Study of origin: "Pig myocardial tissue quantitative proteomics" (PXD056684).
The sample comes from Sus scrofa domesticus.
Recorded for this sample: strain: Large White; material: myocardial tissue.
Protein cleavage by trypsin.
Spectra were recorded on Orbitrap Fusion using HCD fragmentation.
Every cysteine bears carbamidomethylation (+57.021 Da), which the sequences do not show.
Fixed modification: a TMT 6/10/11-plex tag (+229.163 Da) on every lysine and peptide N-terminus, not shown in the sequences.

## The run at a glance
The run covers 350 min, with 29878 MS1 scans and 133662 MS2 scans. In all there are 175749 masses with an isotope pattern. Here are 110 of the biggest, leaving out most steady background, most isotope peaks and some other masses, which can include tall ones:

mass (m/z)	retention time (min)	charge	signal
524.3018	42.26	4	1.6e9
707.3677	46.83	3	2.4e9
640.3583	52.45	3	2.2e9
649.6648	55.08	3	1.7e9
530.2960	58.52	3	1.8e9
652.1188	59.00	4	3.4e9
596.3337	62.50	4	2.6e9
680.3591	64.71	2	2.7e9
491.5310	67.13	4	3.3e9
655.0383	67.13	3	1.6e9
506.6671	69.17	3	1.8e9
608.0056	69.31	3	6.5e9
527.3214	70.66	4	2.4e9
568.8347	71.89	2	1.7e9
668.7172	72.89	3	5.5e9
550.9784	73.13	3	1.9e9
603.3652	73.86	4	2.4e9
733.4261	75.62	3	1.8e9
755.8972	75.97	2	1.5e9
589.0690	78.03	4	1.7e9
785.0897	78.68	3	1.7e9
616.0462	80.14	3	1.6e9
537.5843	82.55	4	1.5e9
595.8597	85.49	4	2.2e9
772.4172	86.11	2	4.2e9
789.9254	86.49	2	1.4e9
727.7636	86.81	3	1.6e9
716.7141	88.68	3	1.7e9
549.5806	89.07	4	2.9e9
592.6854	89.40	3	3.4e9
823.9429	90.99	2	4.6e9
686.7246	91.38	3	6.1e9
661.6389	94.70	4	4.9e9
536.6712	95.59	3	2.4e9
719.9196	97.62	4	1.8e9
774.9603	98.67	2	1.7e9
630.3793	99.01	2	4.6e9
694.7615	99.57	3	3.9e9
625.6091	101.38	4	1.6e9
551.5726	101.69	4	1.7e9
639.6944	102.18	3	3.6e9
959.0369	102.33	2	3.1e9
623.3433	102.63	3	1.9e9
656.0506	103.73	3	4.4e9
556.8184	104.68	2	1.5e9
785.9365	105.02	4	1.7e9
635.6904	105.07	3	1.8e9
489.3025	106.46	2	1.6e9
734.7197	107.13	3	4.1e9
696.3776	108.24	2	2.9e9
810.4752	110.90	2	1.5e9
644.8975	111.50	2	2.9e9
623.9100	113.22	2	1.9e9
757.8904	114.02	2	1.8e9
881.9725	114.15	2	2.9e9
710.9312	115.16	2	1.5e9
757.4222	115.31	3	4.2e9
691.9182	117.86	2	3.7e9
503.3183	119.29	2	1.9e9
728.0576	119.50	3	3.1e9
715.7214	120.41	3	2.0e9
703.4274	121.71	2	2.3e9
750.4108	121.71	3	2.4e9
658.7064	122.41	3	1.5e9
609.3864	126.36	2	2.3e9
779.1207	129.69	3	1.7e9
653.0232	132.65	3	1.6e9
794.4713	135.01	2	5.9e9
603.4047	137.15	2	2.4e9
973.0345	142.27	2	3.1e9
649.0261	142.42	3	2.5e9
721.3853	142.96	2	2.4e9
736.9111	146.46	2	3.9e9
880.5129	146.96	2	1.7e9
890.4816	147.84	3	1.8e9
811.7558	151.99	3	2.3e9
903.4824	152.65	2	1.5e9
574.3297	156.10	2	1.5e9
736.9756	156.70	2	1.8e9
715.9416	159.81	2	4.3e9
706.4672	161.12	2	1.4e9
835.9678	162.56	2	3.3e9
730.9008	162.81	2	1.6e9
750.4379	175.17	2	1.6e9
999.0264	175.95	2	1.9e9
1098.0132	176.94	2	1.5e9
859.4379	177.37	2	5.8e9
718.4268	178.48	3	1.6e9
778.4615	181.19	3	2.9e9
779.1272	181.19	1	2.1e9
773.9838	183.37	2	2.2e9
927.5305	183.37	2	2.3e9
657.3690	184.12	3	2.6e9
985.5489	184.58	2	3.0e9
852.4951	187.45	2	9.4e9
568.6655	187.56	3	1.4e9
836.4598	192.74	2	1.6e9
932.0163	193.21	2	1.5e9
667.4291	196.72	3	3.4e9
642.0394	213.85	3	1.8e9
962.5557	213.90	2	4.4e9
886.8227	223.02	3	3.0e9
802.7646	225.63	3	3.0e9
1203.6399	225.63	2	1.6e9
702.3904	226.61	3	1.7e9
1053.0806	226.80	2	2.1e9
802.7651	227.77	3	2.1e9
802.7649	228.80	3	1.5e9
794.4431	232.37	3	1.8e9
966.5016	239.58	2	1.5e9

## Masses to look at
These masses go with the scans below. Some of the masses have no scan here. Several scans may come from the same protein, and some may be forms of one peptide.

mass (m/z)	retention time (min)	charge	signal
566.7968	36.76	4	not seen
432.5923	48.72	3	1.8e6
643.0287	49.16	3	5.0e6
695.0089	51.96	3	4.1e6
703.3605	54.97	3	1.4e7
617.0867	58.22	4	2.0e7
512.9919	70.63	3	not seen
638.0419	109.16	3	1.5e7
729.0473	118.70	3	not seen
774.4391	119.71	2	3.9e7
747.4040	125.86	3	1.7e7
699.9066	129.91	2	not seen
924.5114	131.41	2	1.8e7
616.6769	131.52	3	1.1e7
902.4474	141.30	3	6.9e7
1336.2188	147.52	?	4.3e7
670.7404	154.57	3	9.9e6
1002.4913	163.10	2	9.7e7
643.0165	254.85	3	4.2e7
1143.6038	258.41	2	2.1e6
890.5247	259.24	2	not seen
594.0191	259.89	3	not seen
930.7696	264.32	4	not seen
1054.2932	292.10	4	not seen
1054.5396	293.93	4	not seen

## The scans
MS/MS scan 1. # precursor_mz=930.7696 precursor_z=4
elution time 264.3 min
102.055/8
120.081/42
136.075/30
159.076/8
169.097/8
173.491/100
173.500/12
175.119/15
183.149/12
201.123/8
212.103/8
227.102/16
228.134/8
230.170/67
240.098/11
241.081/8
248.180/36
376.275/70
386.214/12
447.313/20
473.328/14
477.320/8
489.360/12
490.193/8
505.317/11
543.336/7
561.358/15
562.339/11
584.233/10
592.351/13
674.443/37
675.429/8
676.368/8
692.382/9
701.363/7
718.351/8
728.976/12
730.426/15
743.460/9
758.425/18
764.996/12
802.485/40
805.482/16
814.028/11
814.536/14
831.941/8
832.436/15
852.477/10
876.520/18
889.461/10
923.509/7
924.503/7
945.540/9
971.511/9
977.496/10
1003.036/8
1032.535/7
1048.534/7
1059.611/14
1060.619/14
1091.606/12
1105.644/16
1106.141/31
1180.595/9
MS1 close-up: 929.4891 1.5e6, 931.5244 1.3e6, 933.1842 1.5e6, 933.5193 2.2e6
Potential peptides: {"AFLLMASQYQQPQENDVAALLKPISEK": "fairly confident"}
Protein: Adenylyl cyclase-associated protein (CAP2, A0A4X1VN46)
Fragment ions:
376.275: y1
505.317: y2
592.351: y3
802.485: y5
728.976: y9^2+
814.028: y11^2+
1105.644: y16^2+
561.358: b3
674.443: b4
805.482: b5
876.520: b6
1091.606: b8
945.540: b7-H2O
584.233: int. PQEND
102.055: imm(E)
120.081: imm(F)
136.075: imm(Y)
230.170: cleaved tag
814.536: y11^2+ isotope
1106.141: y16^2+ isotope

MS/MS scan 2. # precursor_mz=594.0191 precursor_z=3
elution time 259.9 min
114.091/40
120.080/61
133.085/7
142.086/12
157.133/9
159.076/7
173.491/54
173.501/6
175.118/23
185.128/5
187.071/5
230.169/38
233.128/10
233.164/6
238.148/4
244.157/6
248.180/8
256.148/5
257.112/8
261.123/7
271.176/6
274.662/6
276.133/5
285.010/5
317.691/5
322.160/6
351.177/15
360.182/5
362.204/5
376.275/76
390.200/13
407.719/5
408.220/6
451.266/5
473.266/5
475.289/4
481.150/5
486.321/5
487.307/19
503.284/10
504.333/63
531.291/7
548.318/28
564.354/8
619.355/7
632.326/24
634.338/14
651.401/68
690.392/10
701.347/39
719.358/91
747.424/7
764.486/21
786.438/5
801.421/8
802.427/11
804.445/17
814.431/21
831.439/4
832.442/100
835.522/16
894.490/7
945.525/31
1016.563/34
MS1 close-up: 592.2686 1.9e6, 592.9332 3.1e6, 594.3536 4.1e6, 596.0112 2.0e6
Potential peptides: {"CIESLIAIFQK": "confident"}
Protein: Protein S100-A11 (S100A11, P31950)
Fragment ions:
376.275: y1
504.333: y2
651.401: y3
764.486: y4
835.522: y5
390.200: b1
503.284: b2
632.326: b3
719.358: b4
832.442: b5
945.525: b6
1016.563: b7
486.321: y2-H2O
487.307: y2-NH3
244.157: y2-NH3^2+
317.691: y3-NH3^2+
701.347: b4-H2O
814.431: b5-H2O
362.204: a1
475.289: a2
804.445: a5
157.133: int. IA-CO
185.128: int. IA
276.133: int. FQ
120.080: imm(F)
230.169: cleaved tag

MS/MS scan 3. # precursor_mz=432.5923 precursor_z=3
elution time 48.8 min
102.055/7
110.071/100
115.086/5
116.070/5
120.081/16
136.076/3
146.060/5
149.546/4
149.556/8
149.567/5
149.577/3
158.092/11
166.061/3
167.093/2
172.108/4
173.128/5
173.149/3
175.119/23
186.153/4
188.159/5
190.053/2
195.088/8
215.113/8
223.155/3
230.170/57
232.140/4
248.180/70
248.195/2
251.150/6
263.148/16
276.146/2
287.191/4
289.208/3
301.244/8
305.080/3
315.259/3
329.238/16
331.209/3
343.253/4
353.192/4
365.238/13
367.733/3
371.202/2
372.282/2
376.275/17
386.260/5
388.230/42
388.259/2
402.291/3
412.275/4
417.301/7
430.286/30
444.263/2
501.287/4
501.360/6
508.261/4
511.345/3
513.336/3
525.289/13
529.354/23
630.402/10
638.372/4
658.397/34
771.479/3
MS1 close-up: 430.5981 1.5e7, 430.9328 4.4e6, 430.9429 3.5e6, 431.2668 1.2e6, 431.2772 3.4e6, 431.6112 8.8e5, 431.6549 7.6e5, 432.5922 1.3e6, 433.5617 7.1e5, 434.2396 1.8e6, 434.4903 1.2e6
Potential peptides: {"VTVEIHGVGR": "confident"}
Protein: Phosphoinositide phospholipase C (PLCD1, A0A8D0VYB7)
Fragment ions:
175.119: y1
232.140: y2
331.209: y3
388.230: y4
525.289: y5
263.148: y5^2+
638.372: y6
329.238: b1
430.286: b2
529.354: b3
658.397: b4
771.479: b5
158.092: y1-NH3
215.113: y2-NH3
371.202: y4-NH3
508.261: y5-NH3
412.275: b2-H2O
511.345: b3-H2O
301.244: a1
402.291: a2
501.360: a3
630.402: a4
167.093: int. HG-CO
195.088: int. HG
223.155: int. IH-CO
251.150: int. IH
102.055: imm(E)
110.071: imm(H)
230.170: cleaved tag

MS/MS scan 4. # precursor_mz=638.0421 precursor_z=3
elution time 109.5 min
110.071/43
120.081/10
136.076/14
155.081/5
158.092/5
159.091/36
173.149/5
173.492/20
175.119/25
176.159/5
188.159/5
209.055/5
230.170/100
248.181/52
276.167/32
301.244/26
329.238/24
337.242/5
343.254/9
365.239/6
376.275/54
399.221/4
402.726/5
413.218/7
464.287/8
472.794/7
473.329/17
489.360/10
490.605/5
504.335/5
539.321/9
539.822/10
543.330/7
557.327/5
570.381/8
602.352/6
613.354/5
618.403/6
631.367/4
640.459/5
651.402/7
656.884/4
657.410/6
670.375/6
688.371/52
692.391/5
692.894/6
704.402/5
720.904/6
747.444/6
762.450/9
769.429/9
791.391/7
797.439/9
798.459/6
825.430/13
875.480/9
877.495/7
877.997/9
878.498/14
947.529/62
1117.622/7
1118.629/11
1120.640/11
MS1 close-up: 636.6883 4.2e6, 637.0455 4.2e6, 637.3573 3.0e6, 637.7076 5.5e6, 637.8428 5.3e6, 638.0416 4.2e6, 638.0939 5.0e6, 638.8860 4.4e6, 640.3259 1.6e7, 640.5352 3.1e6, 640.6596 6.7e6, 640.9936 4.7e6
Potential peptides: {"NKPEWFFQK selected as M+1": "leaning"}
Protein: Glutathione S-transferase omega-1 (GSTO1, Q9N1F5), if the peptide is right
Fragment ions:
376.275: y1
504.335: y2
651.402: y3
464.287: b4^2+
557.327: b5^2+
120.081: imm(F)
159.091: imm(W)
230.170: cleaved tag

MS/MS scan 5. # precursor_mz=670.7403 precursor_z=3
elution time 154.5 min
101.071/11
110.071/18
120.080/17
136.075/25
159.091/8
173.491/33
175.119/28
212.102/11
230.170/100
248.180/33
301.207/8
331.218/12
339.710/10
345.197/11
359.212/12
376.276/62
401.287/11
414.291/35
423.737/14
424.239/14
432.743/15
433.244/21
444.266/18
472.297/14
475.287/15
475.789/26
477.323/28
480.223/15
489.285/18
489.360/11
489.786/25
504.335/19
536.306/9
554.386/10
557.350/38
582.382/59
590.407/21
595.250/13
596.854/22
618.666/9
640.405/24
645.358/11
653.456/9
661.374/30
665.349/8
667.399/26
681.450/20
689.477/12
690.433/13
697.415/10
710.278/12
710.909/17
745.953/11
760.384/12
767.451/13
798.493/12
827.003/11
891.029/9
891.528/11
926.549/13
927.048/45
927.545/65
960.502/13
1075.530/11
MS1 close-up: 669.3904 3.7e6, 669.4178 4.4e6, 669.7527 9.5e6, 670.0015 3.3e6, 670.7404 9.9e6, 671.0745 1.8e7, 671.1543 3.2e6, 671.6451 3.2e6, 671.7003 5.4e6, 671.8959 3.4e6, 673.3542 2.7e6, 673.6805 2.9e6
Potential peptides: {"EFSKLEEVLTK": "confident"}
Protein: Glutathione S-transferase omega-1 (GSTO1, Q9N1F5)
Fragment ions:
376.276: y1
477.323: y2
590.407: y3
689.477: y4
359.212: b1
475.789: b4^2+
596.854: b6^2+
661.374: b7^2+
710.909: b8^2+
767.451: b9^2+
331.218: a1
120.080: imm(F)
230.170: cleaved tag
Another precursor seems to contribute: ALPAVQQDSLDEDLIR, charge 3, m/z 671.37; its peaks: y1 175.119, y3 401.287, b2 414.291, b4 582.382, y5 645.358, b5 681.450, y6 760.384, y8 960.502, y9 1075.530

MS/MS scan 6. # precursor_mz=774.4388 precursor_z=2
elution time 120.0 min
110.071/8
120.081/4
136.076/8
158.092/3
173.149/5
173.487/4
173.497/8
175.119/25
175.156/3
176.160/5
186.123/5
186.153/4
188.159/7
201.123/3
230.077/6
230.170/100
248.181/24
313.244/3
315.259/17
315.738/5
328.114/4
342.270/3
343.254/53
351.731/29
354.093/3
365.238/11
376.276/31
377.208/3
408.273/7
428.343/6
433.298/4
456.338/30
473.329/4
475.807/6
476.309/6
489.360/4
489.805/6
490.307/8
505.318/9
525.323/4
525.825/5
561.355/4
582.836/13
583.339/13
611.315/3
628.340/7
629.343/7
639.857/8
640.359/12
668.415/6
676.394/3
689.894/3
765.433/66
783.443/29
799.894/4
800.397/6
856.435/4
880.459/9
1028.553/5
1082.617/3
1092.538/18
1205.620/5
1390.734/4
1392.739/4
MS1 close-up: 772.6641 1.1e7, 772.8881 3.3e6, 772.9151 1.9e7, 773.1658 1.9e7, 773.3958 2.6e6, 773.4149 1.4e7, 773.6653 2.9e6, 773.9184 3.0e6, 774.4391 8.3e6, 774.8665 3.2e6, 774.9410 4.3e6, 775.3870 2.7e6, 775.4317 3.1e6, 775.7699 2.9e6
Potential peptides: {"LLPDDPYEK": "confident"}
Protein: Glutathione S-transferase omega-1 (GSTO1, Q9N1F5)
Fragment ions:
376.276: y1
505.318: y2
765.433: y4
880.459: y5
1092.538: y7
1205.620: y8
343.254: b1
456.338: b2
668.415: b4
783.443: b5
315.259: a1
428.343: a2
328.114: int. PDD
136.076: imm(Y)
230.170: cleaved tag

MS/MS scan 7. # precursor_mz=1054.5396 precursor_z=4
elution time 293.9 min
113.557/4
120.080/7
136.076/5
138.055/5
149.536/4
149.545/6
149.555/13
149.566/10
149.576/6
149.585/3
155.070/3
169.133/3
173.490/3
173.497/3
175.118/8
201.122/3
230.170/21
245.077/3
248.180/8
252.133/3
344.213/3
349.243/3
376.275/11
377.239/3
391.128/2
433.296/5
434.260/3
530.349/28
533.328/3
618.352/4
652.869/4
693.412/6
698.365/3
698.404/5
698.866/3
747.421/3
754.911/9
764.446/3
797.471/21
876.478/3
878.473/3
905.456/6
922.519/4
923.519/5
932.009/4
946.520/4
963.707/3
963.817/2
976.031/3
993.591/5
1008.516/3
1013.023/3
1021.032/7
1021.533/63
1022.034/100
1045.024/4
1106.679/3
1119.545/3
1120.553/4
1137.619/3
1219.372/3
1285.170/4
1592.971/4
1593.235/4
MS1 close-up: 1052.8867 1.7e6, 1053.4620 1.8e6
Potential peptides: {"NPSGLVPVLENSQGQLIYESAITCEYLDEAYPGK selected as M+2": "fairly confident"}
Protein: Glutathione S-transferase omega-1 (GSTO1, Q9N1F5)
Fragment ions:
376.275: y1
433.296: y2
530.349: y3
693.412: y4
764.446: y5
1008.516: y7
344.213: b1
698.404: b5
797.471: b6
993.591: b8
1106.679: b9
747.421: y5-NH3
391.128: int. TCE
136.076: imm(Y)
230.170: cleaved tag

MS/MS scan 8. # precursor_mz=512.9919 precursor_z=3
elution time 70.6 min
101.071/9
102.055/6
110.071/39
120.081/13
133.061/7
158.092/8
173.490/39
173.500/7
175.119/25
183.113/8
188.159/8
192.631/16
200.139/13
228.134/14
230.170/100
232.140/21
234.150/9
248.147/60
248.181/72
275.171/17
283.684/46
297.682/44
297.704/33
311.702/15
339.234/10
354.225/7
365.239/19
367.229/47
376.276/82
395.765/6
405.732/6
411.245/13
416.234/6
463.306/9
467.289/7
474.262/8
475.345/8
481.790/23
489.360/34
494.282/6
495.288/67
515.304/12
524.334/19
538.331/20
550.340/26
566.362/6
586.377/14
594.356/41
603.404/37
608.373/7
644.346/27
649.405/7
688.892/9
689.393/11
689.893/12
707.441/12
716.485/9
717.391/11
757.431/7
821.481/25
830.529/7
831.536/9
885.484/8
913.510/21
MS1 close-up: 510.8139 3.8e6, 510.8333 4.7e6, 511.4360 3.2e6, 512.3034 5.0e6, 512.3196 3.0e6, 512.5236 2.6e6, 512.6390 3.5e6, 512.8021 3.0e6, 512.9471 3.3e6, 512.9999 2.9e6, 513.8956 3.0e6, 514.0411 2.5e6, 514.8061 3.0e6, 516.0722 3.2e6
Potential peptides: {"HQVININLK": "confident"}
Protein: Glutathione S-transferase omega-1 (GSTO1, Q9N1F5)
Fragment ions:
376.276: y1
489.360: y2
603.404: y3
716.485: y4
830.529: y5
367.229: b1
495.288: b2
248.147: b2^2+
594.356: b3
297.682: b3^2+
707.441: b4
354.225: b4^2+
821.481: b5
411.245: b5^2+
586.377: y3-NH3
339.234: a1
467.289: a2
566.362: a3
200.139: int. QV-CO
228.134: int. QV
101.071: imm(Q)
110.071: imm(H)
230.170: cleaved tag

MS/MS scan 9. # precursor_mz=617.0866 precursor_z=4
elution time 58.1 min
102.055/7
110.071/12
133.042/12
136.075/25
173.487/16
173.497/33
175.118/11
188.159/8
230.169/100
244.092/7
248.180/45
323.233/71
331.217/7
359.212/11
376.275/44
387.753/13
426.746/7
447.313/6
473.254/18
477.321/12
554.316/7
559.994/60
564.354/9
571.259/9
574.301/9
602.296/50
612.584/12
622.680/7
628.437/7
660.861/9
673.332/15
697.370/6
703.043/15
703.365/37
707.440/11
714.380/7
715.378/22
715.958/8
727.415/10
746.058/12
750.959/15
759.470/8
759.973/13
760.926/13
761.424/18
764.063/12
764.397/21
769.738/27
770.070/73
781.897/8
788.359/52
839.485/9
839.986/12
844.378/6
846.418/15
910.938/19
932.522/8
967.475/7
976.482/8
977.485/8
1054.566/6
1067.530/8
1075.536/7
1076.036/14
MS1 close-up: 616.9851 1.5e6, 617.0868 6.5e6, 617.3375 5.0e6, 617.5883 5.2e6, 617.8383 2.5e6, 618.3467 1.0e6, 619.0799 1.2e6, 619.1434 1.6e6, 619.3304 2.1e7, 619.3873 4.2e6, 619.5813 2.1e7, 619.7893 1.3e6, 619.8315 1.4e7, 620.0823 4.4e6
Potential peptides: {"ENEADCSGLKEELRK": "confident"}
Protein: Glutathione S-transferase omega-1 (GSTO1, Q9N1F5)
Fragment ions:
376.275: y1
323.233: y3^2+
387.753: y4^2+
715.958: y8^2+
759.470: y9^2+
839.485: y10^2+
559.994: y10^3+
932.522: y12^2+
703.043: y14^3+
359.212: b1
473.254: b2
602.296: b3
673.332: b4
788.359: b5
781.897: b10^2+
846.418: b11^2+
910.938: b12^2+
967.475: b13^2+
628.437: y3-NH3
707.440: y8-NH3^2+
750.959: y9-NH3^2+
331.217: a1
574.301: a3
612.584: parent-H2O^4+
244.092: int. NE
102.055: imm(E)
133.042: imm(C(cam))
230.169: cleaved tag
759.973: y9^2+ isotope
839.986: y10^2+ isotope

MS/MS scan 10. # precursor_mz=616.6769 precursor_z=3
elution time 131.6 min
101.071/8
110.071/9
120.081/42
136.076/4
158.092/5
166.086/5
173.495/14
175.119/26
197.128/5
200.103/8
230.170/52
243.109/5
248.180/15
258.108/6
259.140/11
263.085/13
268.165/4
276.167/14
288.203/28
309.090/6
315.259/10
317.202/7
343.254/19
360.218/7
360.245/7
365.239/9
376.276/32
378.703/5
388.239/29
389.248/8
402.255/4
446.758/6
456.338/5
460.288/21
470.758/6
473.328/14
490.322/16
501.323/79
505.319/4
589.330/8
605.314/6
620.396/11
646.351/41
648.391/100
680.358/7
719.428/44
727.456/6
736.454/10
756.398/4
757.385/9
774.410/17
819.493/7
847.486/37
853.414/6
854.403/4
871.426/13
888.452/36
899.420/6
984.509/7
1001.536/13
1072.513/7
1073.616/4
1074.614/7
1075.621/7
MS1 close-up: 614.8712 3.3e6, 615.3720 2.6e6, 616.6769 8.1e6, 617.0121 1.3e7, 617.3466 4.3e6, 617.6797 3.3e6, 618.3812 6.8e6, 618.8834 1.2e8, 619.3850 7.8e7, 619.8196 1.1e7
Potential peptides: {"SALFAQLNQGEAITR": "confident"}
Protein: Adenylyl cyclase-associated protein (CAP2, A0A4X1VN46)
Fragment ions:
175.119: y1
276.167: y2
389.248: y3
460.288: y4
589.330: y5
646.351: y6
774.410: y7
888.452: y8
1001.536: y9
317.202: b1
388.239: b2
501.323: b3
648.391: b4
719.428: b5
847.486: b6
1074.614: b8
158.092: y1-NH3
259.140: y2-NH3
756.398: y7-H2O
757.385: y7-NH3
378.703: y7-H2O^2+
871.426: y8-NH3
984.509: y9-NH3
360.245: a2
473.328: a3
620.396: a4
819.493: a6
200.103: int. AQ
243.109: int. NQ
258.108: int. GEA
101.071: imm(Q)
120.081: imm(F)
230.170: cleaved tag
1075.621: b8 isotope

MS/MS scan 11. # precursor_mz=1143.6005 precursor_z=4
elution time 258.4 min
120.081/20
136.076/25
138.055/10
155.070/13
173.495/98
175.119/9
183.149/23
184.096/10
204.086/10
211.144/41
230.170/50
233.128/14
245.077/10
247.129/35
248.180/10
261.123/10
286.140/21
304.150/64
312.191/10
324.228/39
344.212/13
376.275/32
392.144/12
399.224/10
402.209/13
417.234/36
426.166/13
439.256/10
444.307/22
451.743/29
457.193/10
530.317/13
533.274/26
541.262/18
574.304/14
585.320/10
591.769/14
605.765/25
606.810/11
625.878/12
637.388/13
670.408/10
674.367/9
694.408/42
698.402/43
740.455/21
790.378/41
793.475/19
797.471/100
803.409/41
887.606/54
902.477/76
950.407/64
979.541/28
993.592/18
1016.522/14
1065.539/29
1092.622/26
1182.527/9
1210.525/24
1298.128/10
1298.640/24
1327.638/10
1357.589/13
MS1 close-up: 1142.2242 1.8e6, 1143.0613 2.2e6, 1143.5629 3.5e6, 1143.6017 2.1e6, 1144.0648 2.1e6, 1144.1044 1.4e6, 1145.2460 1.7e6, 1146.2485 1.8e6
Potential peptides: {"NPSGLVPVLEN[Deamidated]SQGQLIYESAITCEYLDEAYPGKK": "tentative", "NPSGLVPVLENSQGQLIYESAITCEYLDEAYPGKK selected as M+1": "doubtful", "NPSGLVPVLENSQ[Deamidated]GQLIYESAITCEYLDEAYPGKK": "doubtful", "NPSGLVPVLENSQGQ[Deamidated]LIYESAITCEYLDEAYPGKK": "doubtful"}
A deamidated peptide is hard to tell from a heavier isotope of the unmodified one.
Protein: Glutathione S-transferase omega-1 (GSTO1, Q9N1F5)
Fragment ions, assuming the first:
376.275: y1
887.606: y4
444.307: y4^2+
625.878: y7^2+
1016.522: y13^2+
344.212: b1
585.320: b4
698.402: b5
797.471: b6
993.592: b8
670.408: a5
439.256: int. PVLE
136.076: imm(Y)
230.170: cleaved tag

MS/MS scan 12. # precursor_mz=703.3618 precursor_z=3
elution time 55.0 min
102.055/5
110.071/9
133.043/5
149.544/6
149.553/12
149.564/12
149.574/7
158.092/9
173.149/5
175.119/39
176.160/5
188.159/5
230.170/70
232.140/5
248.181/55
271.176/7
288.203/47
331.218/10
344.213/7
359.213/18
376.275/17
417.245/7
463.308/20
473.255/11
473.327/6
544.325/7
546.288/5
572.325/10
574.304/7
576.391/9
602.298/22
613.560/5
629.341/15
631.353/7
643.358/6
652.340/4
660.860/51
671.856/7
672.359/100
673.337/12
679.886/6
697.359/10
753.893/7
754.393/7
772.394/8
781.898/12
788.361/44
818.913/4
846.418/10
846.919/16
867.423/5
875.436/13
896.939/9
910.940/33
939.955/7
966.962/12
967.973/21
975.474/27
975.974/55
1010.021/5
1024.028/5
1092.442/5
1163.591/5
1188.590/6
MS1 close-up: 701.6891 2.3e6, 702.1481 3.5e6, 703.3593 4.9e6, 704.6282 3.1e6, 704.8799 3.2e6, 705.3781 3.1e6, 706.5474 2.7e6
Compared with scan 9, the neutral mass is about 357.25 Da lighter. Shared peaks include scan 9's b1, b2, b3, b4, b5, b10^2+, b11^2+ and b12^2+. Moved by the same mass, divided by the ion's charge: that scan's y10^2+ to 660.860 (y9^2+ here), y12^2+ to 753.893 (y11^2+ here).
Potential peptides: {"ENEADCSGLKEELR": "confident"}
Protein: Glutathione S-transferase omega-1 (GSTO1, Q9N1F5)
Fragment ions:
175.119: y1
288.203: y2
417.245: y3
546.288: y4
660.860: y9^2+
753.893: y11^2+
875.436: y13^2+
359.213: b1
473.255: b2
602.298: b3
673.337: b4
788.361: b5
1092.442: b8
781.898: b10^2+
846.418: b11^2+
910.940: b12^2+
158.092: y1-NH3
271.176: y2-NH3
652.340: y9-NH3^2+
331.218: a1
574.304: a3
697.359: parent-H2O^3+
102.055: imm(E)
133.043: imm(C(cam))
230.170: cleaved tag
754.393: y11^2+ isotope
846.919: b11^2+ isotope

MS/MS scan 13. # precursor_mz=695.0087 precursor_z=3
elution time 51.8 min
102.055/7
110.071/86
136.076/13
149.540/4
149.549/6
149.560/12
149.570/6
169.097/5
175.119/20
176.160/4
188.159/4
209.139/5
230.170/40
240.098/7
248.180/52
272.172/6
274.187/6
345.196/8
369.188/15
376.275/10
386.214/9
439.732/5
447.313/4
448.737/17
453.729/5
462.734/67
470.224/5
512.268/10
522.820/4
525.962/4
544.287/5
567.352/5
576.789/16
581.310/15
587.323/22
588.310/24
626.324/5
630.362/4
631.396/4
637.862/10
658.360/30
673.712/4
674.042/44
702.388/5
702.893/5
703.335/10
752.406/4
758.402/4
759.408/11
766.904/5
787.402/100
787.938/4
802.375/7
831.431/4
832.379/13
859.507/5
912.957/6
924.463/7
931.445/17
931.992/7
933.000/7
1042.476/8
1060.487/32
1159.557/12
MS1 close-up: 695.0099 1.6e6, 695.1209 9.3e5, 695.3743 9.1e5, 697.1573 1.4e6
Potential peptides: {"DLEAEHVEVEDTTPNR": "confident"}
Protein: BolA-like protein 2 (BOLA2, A0A0B8RZQ8)
Fragment ions:
175.119: y1
386.214: y3
588.310: y5
703.335: y6
832.379: y7
931.445: y8
1060.487: y9
1159.557: y10
345.196: b1
587.323: b3
658.360: b4
787.402: b5
924.463: b6
462.734: b6^2+
512.268: b7^2+
576.789: b8^2+
626.324: b9^2+
369.188: y3-NH3
1042.476: y9-H2O
453.729: b6-H2O^2+
630.362: a4
759.408: a5
102.055: imm(E)
110.071: imm(H)
230.170: cleaved tag

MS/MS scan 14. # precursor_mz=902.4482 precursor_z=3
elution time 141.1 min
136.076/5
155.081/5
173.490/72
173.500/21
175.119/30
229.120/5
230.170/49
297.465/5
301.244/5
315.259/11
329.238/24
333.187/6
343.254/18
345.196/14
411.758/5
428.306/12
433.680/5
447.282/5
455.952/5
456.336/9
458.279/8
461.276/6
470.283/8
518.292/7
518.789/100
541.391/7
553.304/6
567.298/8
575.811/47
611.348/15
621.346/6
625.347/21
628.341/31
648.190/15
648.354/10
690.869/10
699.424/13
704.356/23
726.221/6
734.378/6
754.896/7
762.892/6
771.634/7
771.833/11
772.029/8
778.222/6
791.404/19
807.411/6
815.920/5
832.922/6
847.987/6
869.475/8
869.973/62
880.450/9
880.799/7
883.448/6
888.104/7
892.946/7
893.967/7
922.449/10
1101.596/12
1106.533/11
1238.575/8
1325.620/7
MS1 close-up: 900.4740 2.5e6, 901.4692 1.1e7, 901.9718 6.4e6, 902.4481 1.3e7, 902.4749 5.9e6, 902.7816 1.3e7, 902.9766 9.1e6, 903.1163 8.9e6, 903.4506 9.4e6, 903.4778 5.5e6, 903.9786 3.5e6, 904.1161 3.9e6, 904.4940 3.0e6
Potential peptides: not identified
Some peaks fit a peptide that may have been co-isolated: ILGADTSVDLEETGR, charge 2, m/z 902.98; its peaks: y1 175.119, y3 333.187, b2 456.336, b5 699.424, y6 704.356, b9 1101.596, y10 1106.533

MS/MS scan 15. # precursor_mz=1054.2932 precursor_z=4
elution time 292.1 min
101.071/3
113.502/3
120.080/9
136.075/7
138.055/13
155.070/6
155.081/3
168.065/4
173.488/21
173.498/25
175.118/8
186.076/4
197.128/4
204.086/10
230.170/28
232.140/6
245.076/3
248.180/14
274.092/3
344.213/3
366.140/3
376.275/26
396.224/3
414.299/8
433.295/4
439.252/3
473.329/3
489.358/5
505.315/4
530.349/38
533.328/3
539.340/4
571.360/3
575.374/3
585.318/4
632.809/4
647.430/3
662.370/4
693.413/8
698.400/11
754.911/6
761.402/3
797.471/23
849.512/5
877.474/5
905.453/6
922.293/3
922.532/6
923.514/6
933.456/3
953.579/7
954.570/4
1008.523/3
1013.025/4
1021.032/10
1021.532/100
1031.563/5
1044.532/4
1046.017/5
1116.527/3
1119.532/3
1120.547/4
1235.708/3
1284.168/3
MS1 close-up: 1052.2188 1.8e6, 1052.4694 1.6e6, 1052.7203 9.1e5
Potential peptides: {"NPSGLVPVLENSQGQLIYESAITCEYLDEAYPGK selected as M+1": "fairly confident"}
Protein: Glutathione S-transferase omega-1 (GSTO1, Q9N1F5)
Fragment ions:
376.275: y1
433.295: y2
530.349: y3
693.413: y4
1008.523: y7
1119.532: y17^2+
344.213: b1
585.318: b4
698.400: b5
797.471: b6
1235.708: b10
439.252: int. PVLE
101.071: imm(Q)
136.075: imm(Y)
230.170: cleaved tag

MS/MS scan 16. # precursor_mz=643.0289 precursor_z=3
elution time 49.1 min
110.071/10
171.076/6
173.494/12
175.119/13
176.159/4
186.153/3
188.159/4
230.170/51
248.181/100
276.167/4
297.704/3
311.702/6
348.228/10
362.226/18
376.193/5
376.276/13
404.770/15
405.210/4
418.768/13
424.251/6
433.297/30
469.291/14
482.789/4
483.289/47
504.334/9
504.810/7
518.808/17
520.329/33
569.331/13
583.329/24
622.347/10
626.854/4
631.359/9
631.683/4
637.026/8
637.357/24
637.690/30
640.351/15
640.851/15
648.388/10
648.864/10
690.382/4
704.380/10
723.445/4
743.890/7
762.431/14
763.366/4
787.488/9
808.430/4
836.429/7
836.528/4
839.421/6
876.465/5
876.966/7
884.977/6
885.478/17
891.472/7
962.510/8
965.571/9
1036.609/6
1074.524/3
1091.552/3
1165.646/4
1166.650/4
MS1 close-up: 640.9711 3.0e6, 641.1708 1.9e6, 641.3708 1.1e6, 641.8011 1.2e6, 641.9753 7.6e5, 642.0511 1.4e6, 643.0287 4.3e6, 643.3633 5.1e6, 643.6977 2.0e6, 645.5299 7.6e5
Potential peptides: unassigned

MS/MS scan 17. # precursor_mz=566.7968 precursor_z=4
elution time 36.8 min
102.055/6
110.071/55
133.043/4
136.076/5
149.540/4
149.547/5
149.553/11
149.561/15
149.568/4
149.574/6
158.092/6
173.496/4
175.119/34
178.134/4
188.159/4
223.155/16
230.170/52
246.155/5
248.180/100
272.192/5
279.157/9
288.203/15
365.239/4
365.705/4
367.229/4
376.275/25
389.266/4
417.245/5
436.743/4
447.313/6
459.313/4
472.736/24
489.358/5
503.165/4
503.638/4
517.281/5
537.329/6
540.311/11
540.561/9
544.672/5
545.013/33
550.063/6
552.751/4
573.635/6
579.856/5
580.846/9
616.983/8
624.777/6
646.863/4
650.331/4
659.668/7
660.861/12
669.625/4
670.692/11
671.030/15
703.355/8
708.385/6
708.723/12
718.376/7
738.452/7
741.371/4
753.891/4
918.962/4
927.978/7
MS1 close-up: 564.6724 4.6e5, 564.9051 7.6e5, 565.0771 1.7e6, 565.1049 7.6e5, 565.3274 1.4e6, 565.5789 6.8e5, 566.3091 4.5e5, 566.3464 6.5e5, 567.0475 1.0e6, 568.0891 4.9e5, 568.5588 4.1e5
Relative to scan 12, this peptide measures about 156.09 Da heavier. The peaks in common include scan 12's y1, y2, y3, y9^2+ and y11^2+.
Potential peptides: {"RENEADCSGLKEELR": "confident"}
Protein: Glutathione S-transferase omega-1 (GSTO1, Q9N1F5)
Fragment ions:
175.119: y1
288.203: y2
417.245: y3
537.329: y7^2+
580.846: y8^2+
660.861: y9^2+
718.376: y10^2+
753.891: y11^2+
472.736: b6^2+
552.751: b7^2+
624.777: b9^2+
573.635: b11^3+
659.668: b13^3+
158.092: y1-NH3
741.371: b4-NH3
102.055: imm(E)
133.043: imm(C(cam))
230.170: cleaved tag

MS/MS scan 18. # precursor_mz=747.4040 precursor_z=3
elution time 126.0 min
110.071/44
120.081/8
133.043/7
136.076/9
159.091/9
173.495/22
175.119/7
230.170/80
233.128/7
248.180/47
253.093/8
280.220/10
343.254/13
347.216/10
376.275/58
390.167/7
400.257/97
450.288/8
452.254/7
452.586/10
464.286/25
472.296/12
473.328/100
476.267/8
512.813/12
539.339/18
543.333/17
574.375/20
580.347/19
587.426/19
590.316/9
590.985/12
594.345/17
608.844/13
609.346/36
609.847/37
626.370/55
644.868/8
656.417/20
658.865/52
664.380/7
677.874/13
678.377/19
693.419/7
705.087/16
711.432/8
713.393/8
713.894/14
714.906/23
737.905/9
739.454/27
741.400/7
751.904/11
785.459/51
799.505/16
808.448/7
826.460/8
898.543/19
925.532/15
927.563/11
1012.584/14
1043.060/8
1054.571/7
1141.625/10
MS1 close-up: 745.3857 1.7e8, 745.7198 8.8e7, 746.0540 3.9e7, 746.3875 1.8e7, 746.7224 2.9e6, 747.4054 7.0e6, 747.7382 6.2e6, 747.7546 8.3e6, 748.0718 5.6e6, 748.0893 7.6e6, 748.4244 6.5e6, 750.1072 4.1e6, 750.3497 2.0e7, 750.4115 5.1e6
Potential peptides: {"LEALELNECIDHTPK": "confident"}
Protein: Glutathione S-transferase omega-1 (GSTO1, Q9N1F5)
Fragment ions:
376.275: y1
473.328: y2
574.375: y3
711.432: y4
826.460: y5
343.254: b1
472.296: b2
543.333: b3
656.417: b4
785.459: b5
898.543: b6
1012.584: b7
1141.625: b8
693.419: y4-H2O
347.216: y4-H2O^2+
808.448: y5-H2O
741.400: parent-H2O^3+
110.071: imm(H)
133.043: imm(C(cam))
230.170: cleaved tag
Another precursor seems to contribute: KPDQPYEWLSYK, charge 3, m/z 747.76; its peaks: y2 539.339, y3 626.370, y4 739.454, b3 799.505, y5 925.532, b4 927.563, y6 1054.571

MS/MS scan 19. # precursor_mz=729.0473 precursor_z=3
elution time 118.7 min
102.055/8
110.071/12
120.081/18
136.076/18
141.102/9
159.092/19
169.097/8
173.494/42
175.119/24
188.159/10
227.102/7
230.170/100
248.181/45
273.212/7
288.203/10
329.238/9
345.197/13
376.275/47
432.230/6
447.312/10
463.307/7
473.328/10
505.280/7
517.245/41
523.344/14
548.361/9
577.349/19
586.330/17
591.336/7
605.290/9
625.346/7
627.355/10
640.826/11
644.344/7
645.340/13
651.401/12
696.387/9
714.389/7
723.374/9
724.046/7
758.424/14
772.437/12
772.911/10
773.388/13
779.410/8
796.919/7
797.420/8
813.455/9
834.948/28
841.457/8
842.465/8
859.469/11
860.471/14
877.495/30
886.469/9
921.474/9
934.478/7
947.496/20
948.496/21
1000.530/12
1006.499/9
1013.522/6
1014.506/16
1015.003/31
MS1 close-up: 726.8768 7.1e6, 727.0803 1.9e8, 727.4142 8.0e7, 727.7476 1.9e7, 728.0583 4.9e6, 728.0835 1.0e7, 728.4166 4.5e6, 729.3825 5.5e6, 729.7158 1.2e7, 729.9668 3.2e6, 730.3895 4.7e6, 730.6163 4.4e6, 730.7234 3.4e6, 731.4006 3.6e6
Potential peptides: {"DGDYREFPVPEQFK": "confident"}
Protein: Adenylyl cyclase-associated protein (CAP2, A0A4X1VN46)
Fragment ions:
376.275: y1
523.344: y2
651.401: y3
877.495: y5
834.948: y11^2+
345.197: b1
517.245: b3
605.290: b8^2+
860.471: y5-NH3
723.374: parent-NH3^3+
102.055: imm(E)
120.081: imm(F)
136.076: imm(Y)
230.170: cleaved tag

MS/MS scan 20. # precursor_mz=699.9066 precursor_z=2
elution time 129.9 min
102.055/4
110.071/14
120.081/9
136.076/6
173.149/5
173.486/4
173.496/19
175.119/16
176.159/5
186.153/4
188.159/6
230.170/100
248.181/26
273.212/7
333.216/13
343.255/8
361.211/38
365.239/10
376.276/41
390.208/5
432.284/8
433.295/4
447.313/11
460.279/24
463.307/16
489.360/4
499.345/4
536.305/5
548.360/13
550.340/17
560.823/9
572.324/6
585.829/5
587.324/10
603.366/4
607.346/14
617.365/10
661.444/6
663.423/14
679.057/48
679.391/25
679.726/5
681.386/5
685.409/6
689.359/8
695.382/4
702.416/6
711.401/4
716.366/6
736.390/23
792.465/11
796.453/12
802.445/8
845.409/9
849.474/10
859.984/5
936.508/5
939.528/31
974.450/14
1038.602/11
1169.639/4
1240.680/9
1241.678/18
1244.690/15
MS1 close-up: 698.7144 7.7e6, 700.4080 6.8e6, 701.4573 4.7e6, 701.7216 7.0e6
Potential peptides: {"MVFELSSK": "confident"}
Protein: Glutathione S-transferase omega-1 (GSTO1, Q9N1F5)
Fragment ions:
376.276: y1
463.307: y2
550.340: y3
663.423: y4
792.465: y5
939.528: y6
1038.602: y7
361.211: b1
460.279: b2
607.346: b3
736.390: b4
849.474: b5
936.508: b6
333.216: a1
432.284: a2
102.055: imm(E)
120.081: imm(F)
230.170: cleaved tag
Another precursor seems to contribute: LEDEEEM[Oxidation]NAELTAK, charge 3, m/z 699.35; its peaks: y2 447.313, y3 548.360, b3 587.324, y4 661.444, b4 716.366, b5 845.409, b6 974.450

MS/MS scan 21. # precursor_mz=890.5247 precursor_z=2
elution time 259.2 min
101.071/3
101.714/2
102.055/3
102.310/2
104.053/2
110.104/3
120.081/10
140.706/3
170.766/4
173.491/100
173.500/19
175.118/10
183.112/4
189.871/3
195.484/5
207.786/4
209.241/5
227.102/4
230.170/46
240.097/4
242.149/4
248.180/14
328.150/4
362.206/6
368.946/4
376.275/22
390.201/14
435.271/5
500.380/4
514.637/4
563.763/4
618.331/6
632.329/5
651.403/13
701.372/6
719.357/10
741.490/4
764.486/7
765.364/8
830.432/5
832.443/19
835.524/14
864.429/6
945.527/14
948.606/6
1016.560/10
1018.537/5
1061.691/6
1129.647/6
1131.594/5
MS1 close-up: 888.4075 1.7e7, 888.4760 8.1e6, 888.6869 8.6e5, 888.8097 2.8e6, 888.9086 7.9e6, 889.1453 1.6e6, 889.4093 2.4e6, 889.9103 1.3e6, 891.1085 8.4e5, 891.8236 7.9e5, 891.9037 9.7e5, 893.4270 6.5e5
Same neutral mass as scan 2, at another charge. The peaks in common include scan 2's b4, b5, b6, b7, y1, y3, y4 and y5.
Potential peptides: {"CIESLIAIFQK": "confident"}
Protein: Protein S100-A11 (S100A11, P31950)
Fragment ions:
376.275: y1
651.403: y3
764.486: y4
835.524: y5
948.606: y6
1061.691: y7
390.201: b1
632.329: b3
719.357: b4
832.443: b5
945.527: b6
1016.560: b7
1129.647: b8
362.206: a1
101.071: imm(Q)
102.055: imm(E)
120.081: imm(F)
230.170: cleaved tag

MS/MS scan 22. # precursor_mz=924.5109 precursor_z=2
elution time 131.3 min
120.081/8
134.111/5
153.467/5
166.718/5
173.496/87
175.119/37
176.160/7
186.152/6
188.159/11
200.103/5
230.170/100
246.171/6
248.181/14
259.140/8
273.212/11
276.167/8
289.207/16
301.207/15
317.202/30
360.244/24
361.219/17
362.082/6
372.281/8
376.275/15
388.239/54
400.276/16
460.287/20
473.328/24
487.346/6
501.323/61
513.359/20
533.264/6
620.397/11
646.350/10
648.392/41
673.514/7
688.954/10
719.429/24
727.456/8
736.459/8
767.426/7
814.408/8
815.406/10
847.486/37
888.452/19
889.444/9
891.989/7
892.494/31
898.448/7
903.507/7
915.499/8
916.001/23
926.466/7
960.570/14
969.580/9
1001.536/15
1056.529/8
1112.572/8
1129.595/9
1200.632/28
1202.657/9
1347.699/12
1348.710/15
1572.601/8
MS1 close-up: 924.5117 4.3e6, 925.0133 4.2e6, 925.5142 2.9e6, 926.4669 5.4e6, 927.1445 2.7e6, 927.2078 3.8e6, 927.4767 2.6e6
Same neutral mass as scan 10, at another charge and at about the same time. Shared peaks include that scan's b5, b6, y1, y2, y4, y6, y8 and y9.
Potential peptides: {"SALFAQLNQGEAITR": "confident"}
Protein: Adenylyl cyclase-associated protein (CAP2, A0A4X1VN46)
Fragment ions:
175.119: y1
276.167: y2
460.287: y4
646.350: y6
888.452: y8
1001.536: y9
1129.595: y10
1200.632: y11
1347.699: y12
317.202: b1
388.239: b2
501.323: b3
648.392: b4
719.429: b5
847.486: b6
960.570: b7
259.140: y2-NH3
1112.572: y10-NH3
289.207: a1
360.244: a2
473.328: a3
620.397: a4
915.499: parent-H2O^2+
916.001: parent-NH3^2+
200.103: int. AQ
120.081: imm(F)
230.170: cleaved tag
1348.710: y12 isotope

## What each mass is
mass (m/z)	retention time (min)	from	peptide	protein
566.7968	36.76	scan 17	RENEADCSGLKEELR	GSTO1
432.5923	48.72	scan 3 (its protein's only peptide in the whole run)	VTVEIHGVGR	PLCD1 (rests on one peptide)
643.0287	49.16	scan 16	no label	-
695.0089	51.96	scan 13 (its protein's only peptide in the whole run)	DLEAEHVEVEDTTPNR	BOLA2 (rests on one peptide)
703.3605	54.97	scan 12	ENEADCSGLKEELR	GSTO1
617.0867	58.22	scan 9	ENEADCSGLKEELRK	GSTO1
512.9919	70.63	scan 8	HQVININLK	GSTO1
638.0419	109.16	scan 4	NKPEWFFQK selected as M+1 (uncertain)	GSTO1, if the peptide is right
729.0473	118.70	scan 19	DGDYREFPVPEQFK	CAP2
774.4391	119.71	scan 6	LLPDDPYEK	GSTO1
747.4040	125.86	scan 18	LEALELNECIDHTPK	GSTO1
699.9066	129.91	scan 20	MVFELSSK	GSTO1
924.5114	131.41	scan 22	SALFAQLNQGEAITR	CAP2
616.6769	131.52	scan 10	SALFAQLNQGEAITR	CAP2
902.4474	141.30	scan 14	no label	-
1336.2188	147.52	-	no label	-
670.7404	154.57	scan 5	EFSKLEEVLTK	GSTO1
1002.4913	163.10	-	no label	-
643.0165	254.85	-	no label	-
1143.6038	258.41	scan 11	NPSGLVPVLEN[Deamidated]SQGQLIYESAITCEYLDEAYPGKK (uncertain)	GSTO1
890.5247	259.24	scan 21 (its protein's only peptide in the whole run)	CIESLIAIFQK	S100A11 (rests on one peptide)
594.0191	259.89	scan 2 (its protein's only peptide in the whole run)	CIESLIAIFQK	S100A11 (rests on one peptide)
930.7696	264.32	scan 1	AFLLMASQYQQPQENDVAALLKPISEK	CAP2
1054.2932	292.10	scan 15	NPSGLVPVLENSQGQLIYESAITCEYLDEAYPGK selected as M+1	GSTO1
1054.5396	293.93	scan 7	NPSGLVPVLENSQGQLIYESAITCEYLDEAYPGK selected as M+2	GSTO1

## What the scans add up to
- Scans 1, 10, 19 and 22: 3 peptides of Adenylyl cyclase-associated protein (CAP2, A0A4X1VN46). These scans cover residues 87-113, 261-275 and 447-460 of its 486 residues.
- Scans 5, 6, 7, 8, 9, 11, 12, 15, 17, 18 and 20: 10 peptides of Glutathione S-transferase omega-1 (GSTO1, Q9N1F5). These scans cover residues 49-57, 67-110, 115-122, 133-159 and 184-198 of its 241 residues. Scan 4 may belong here too.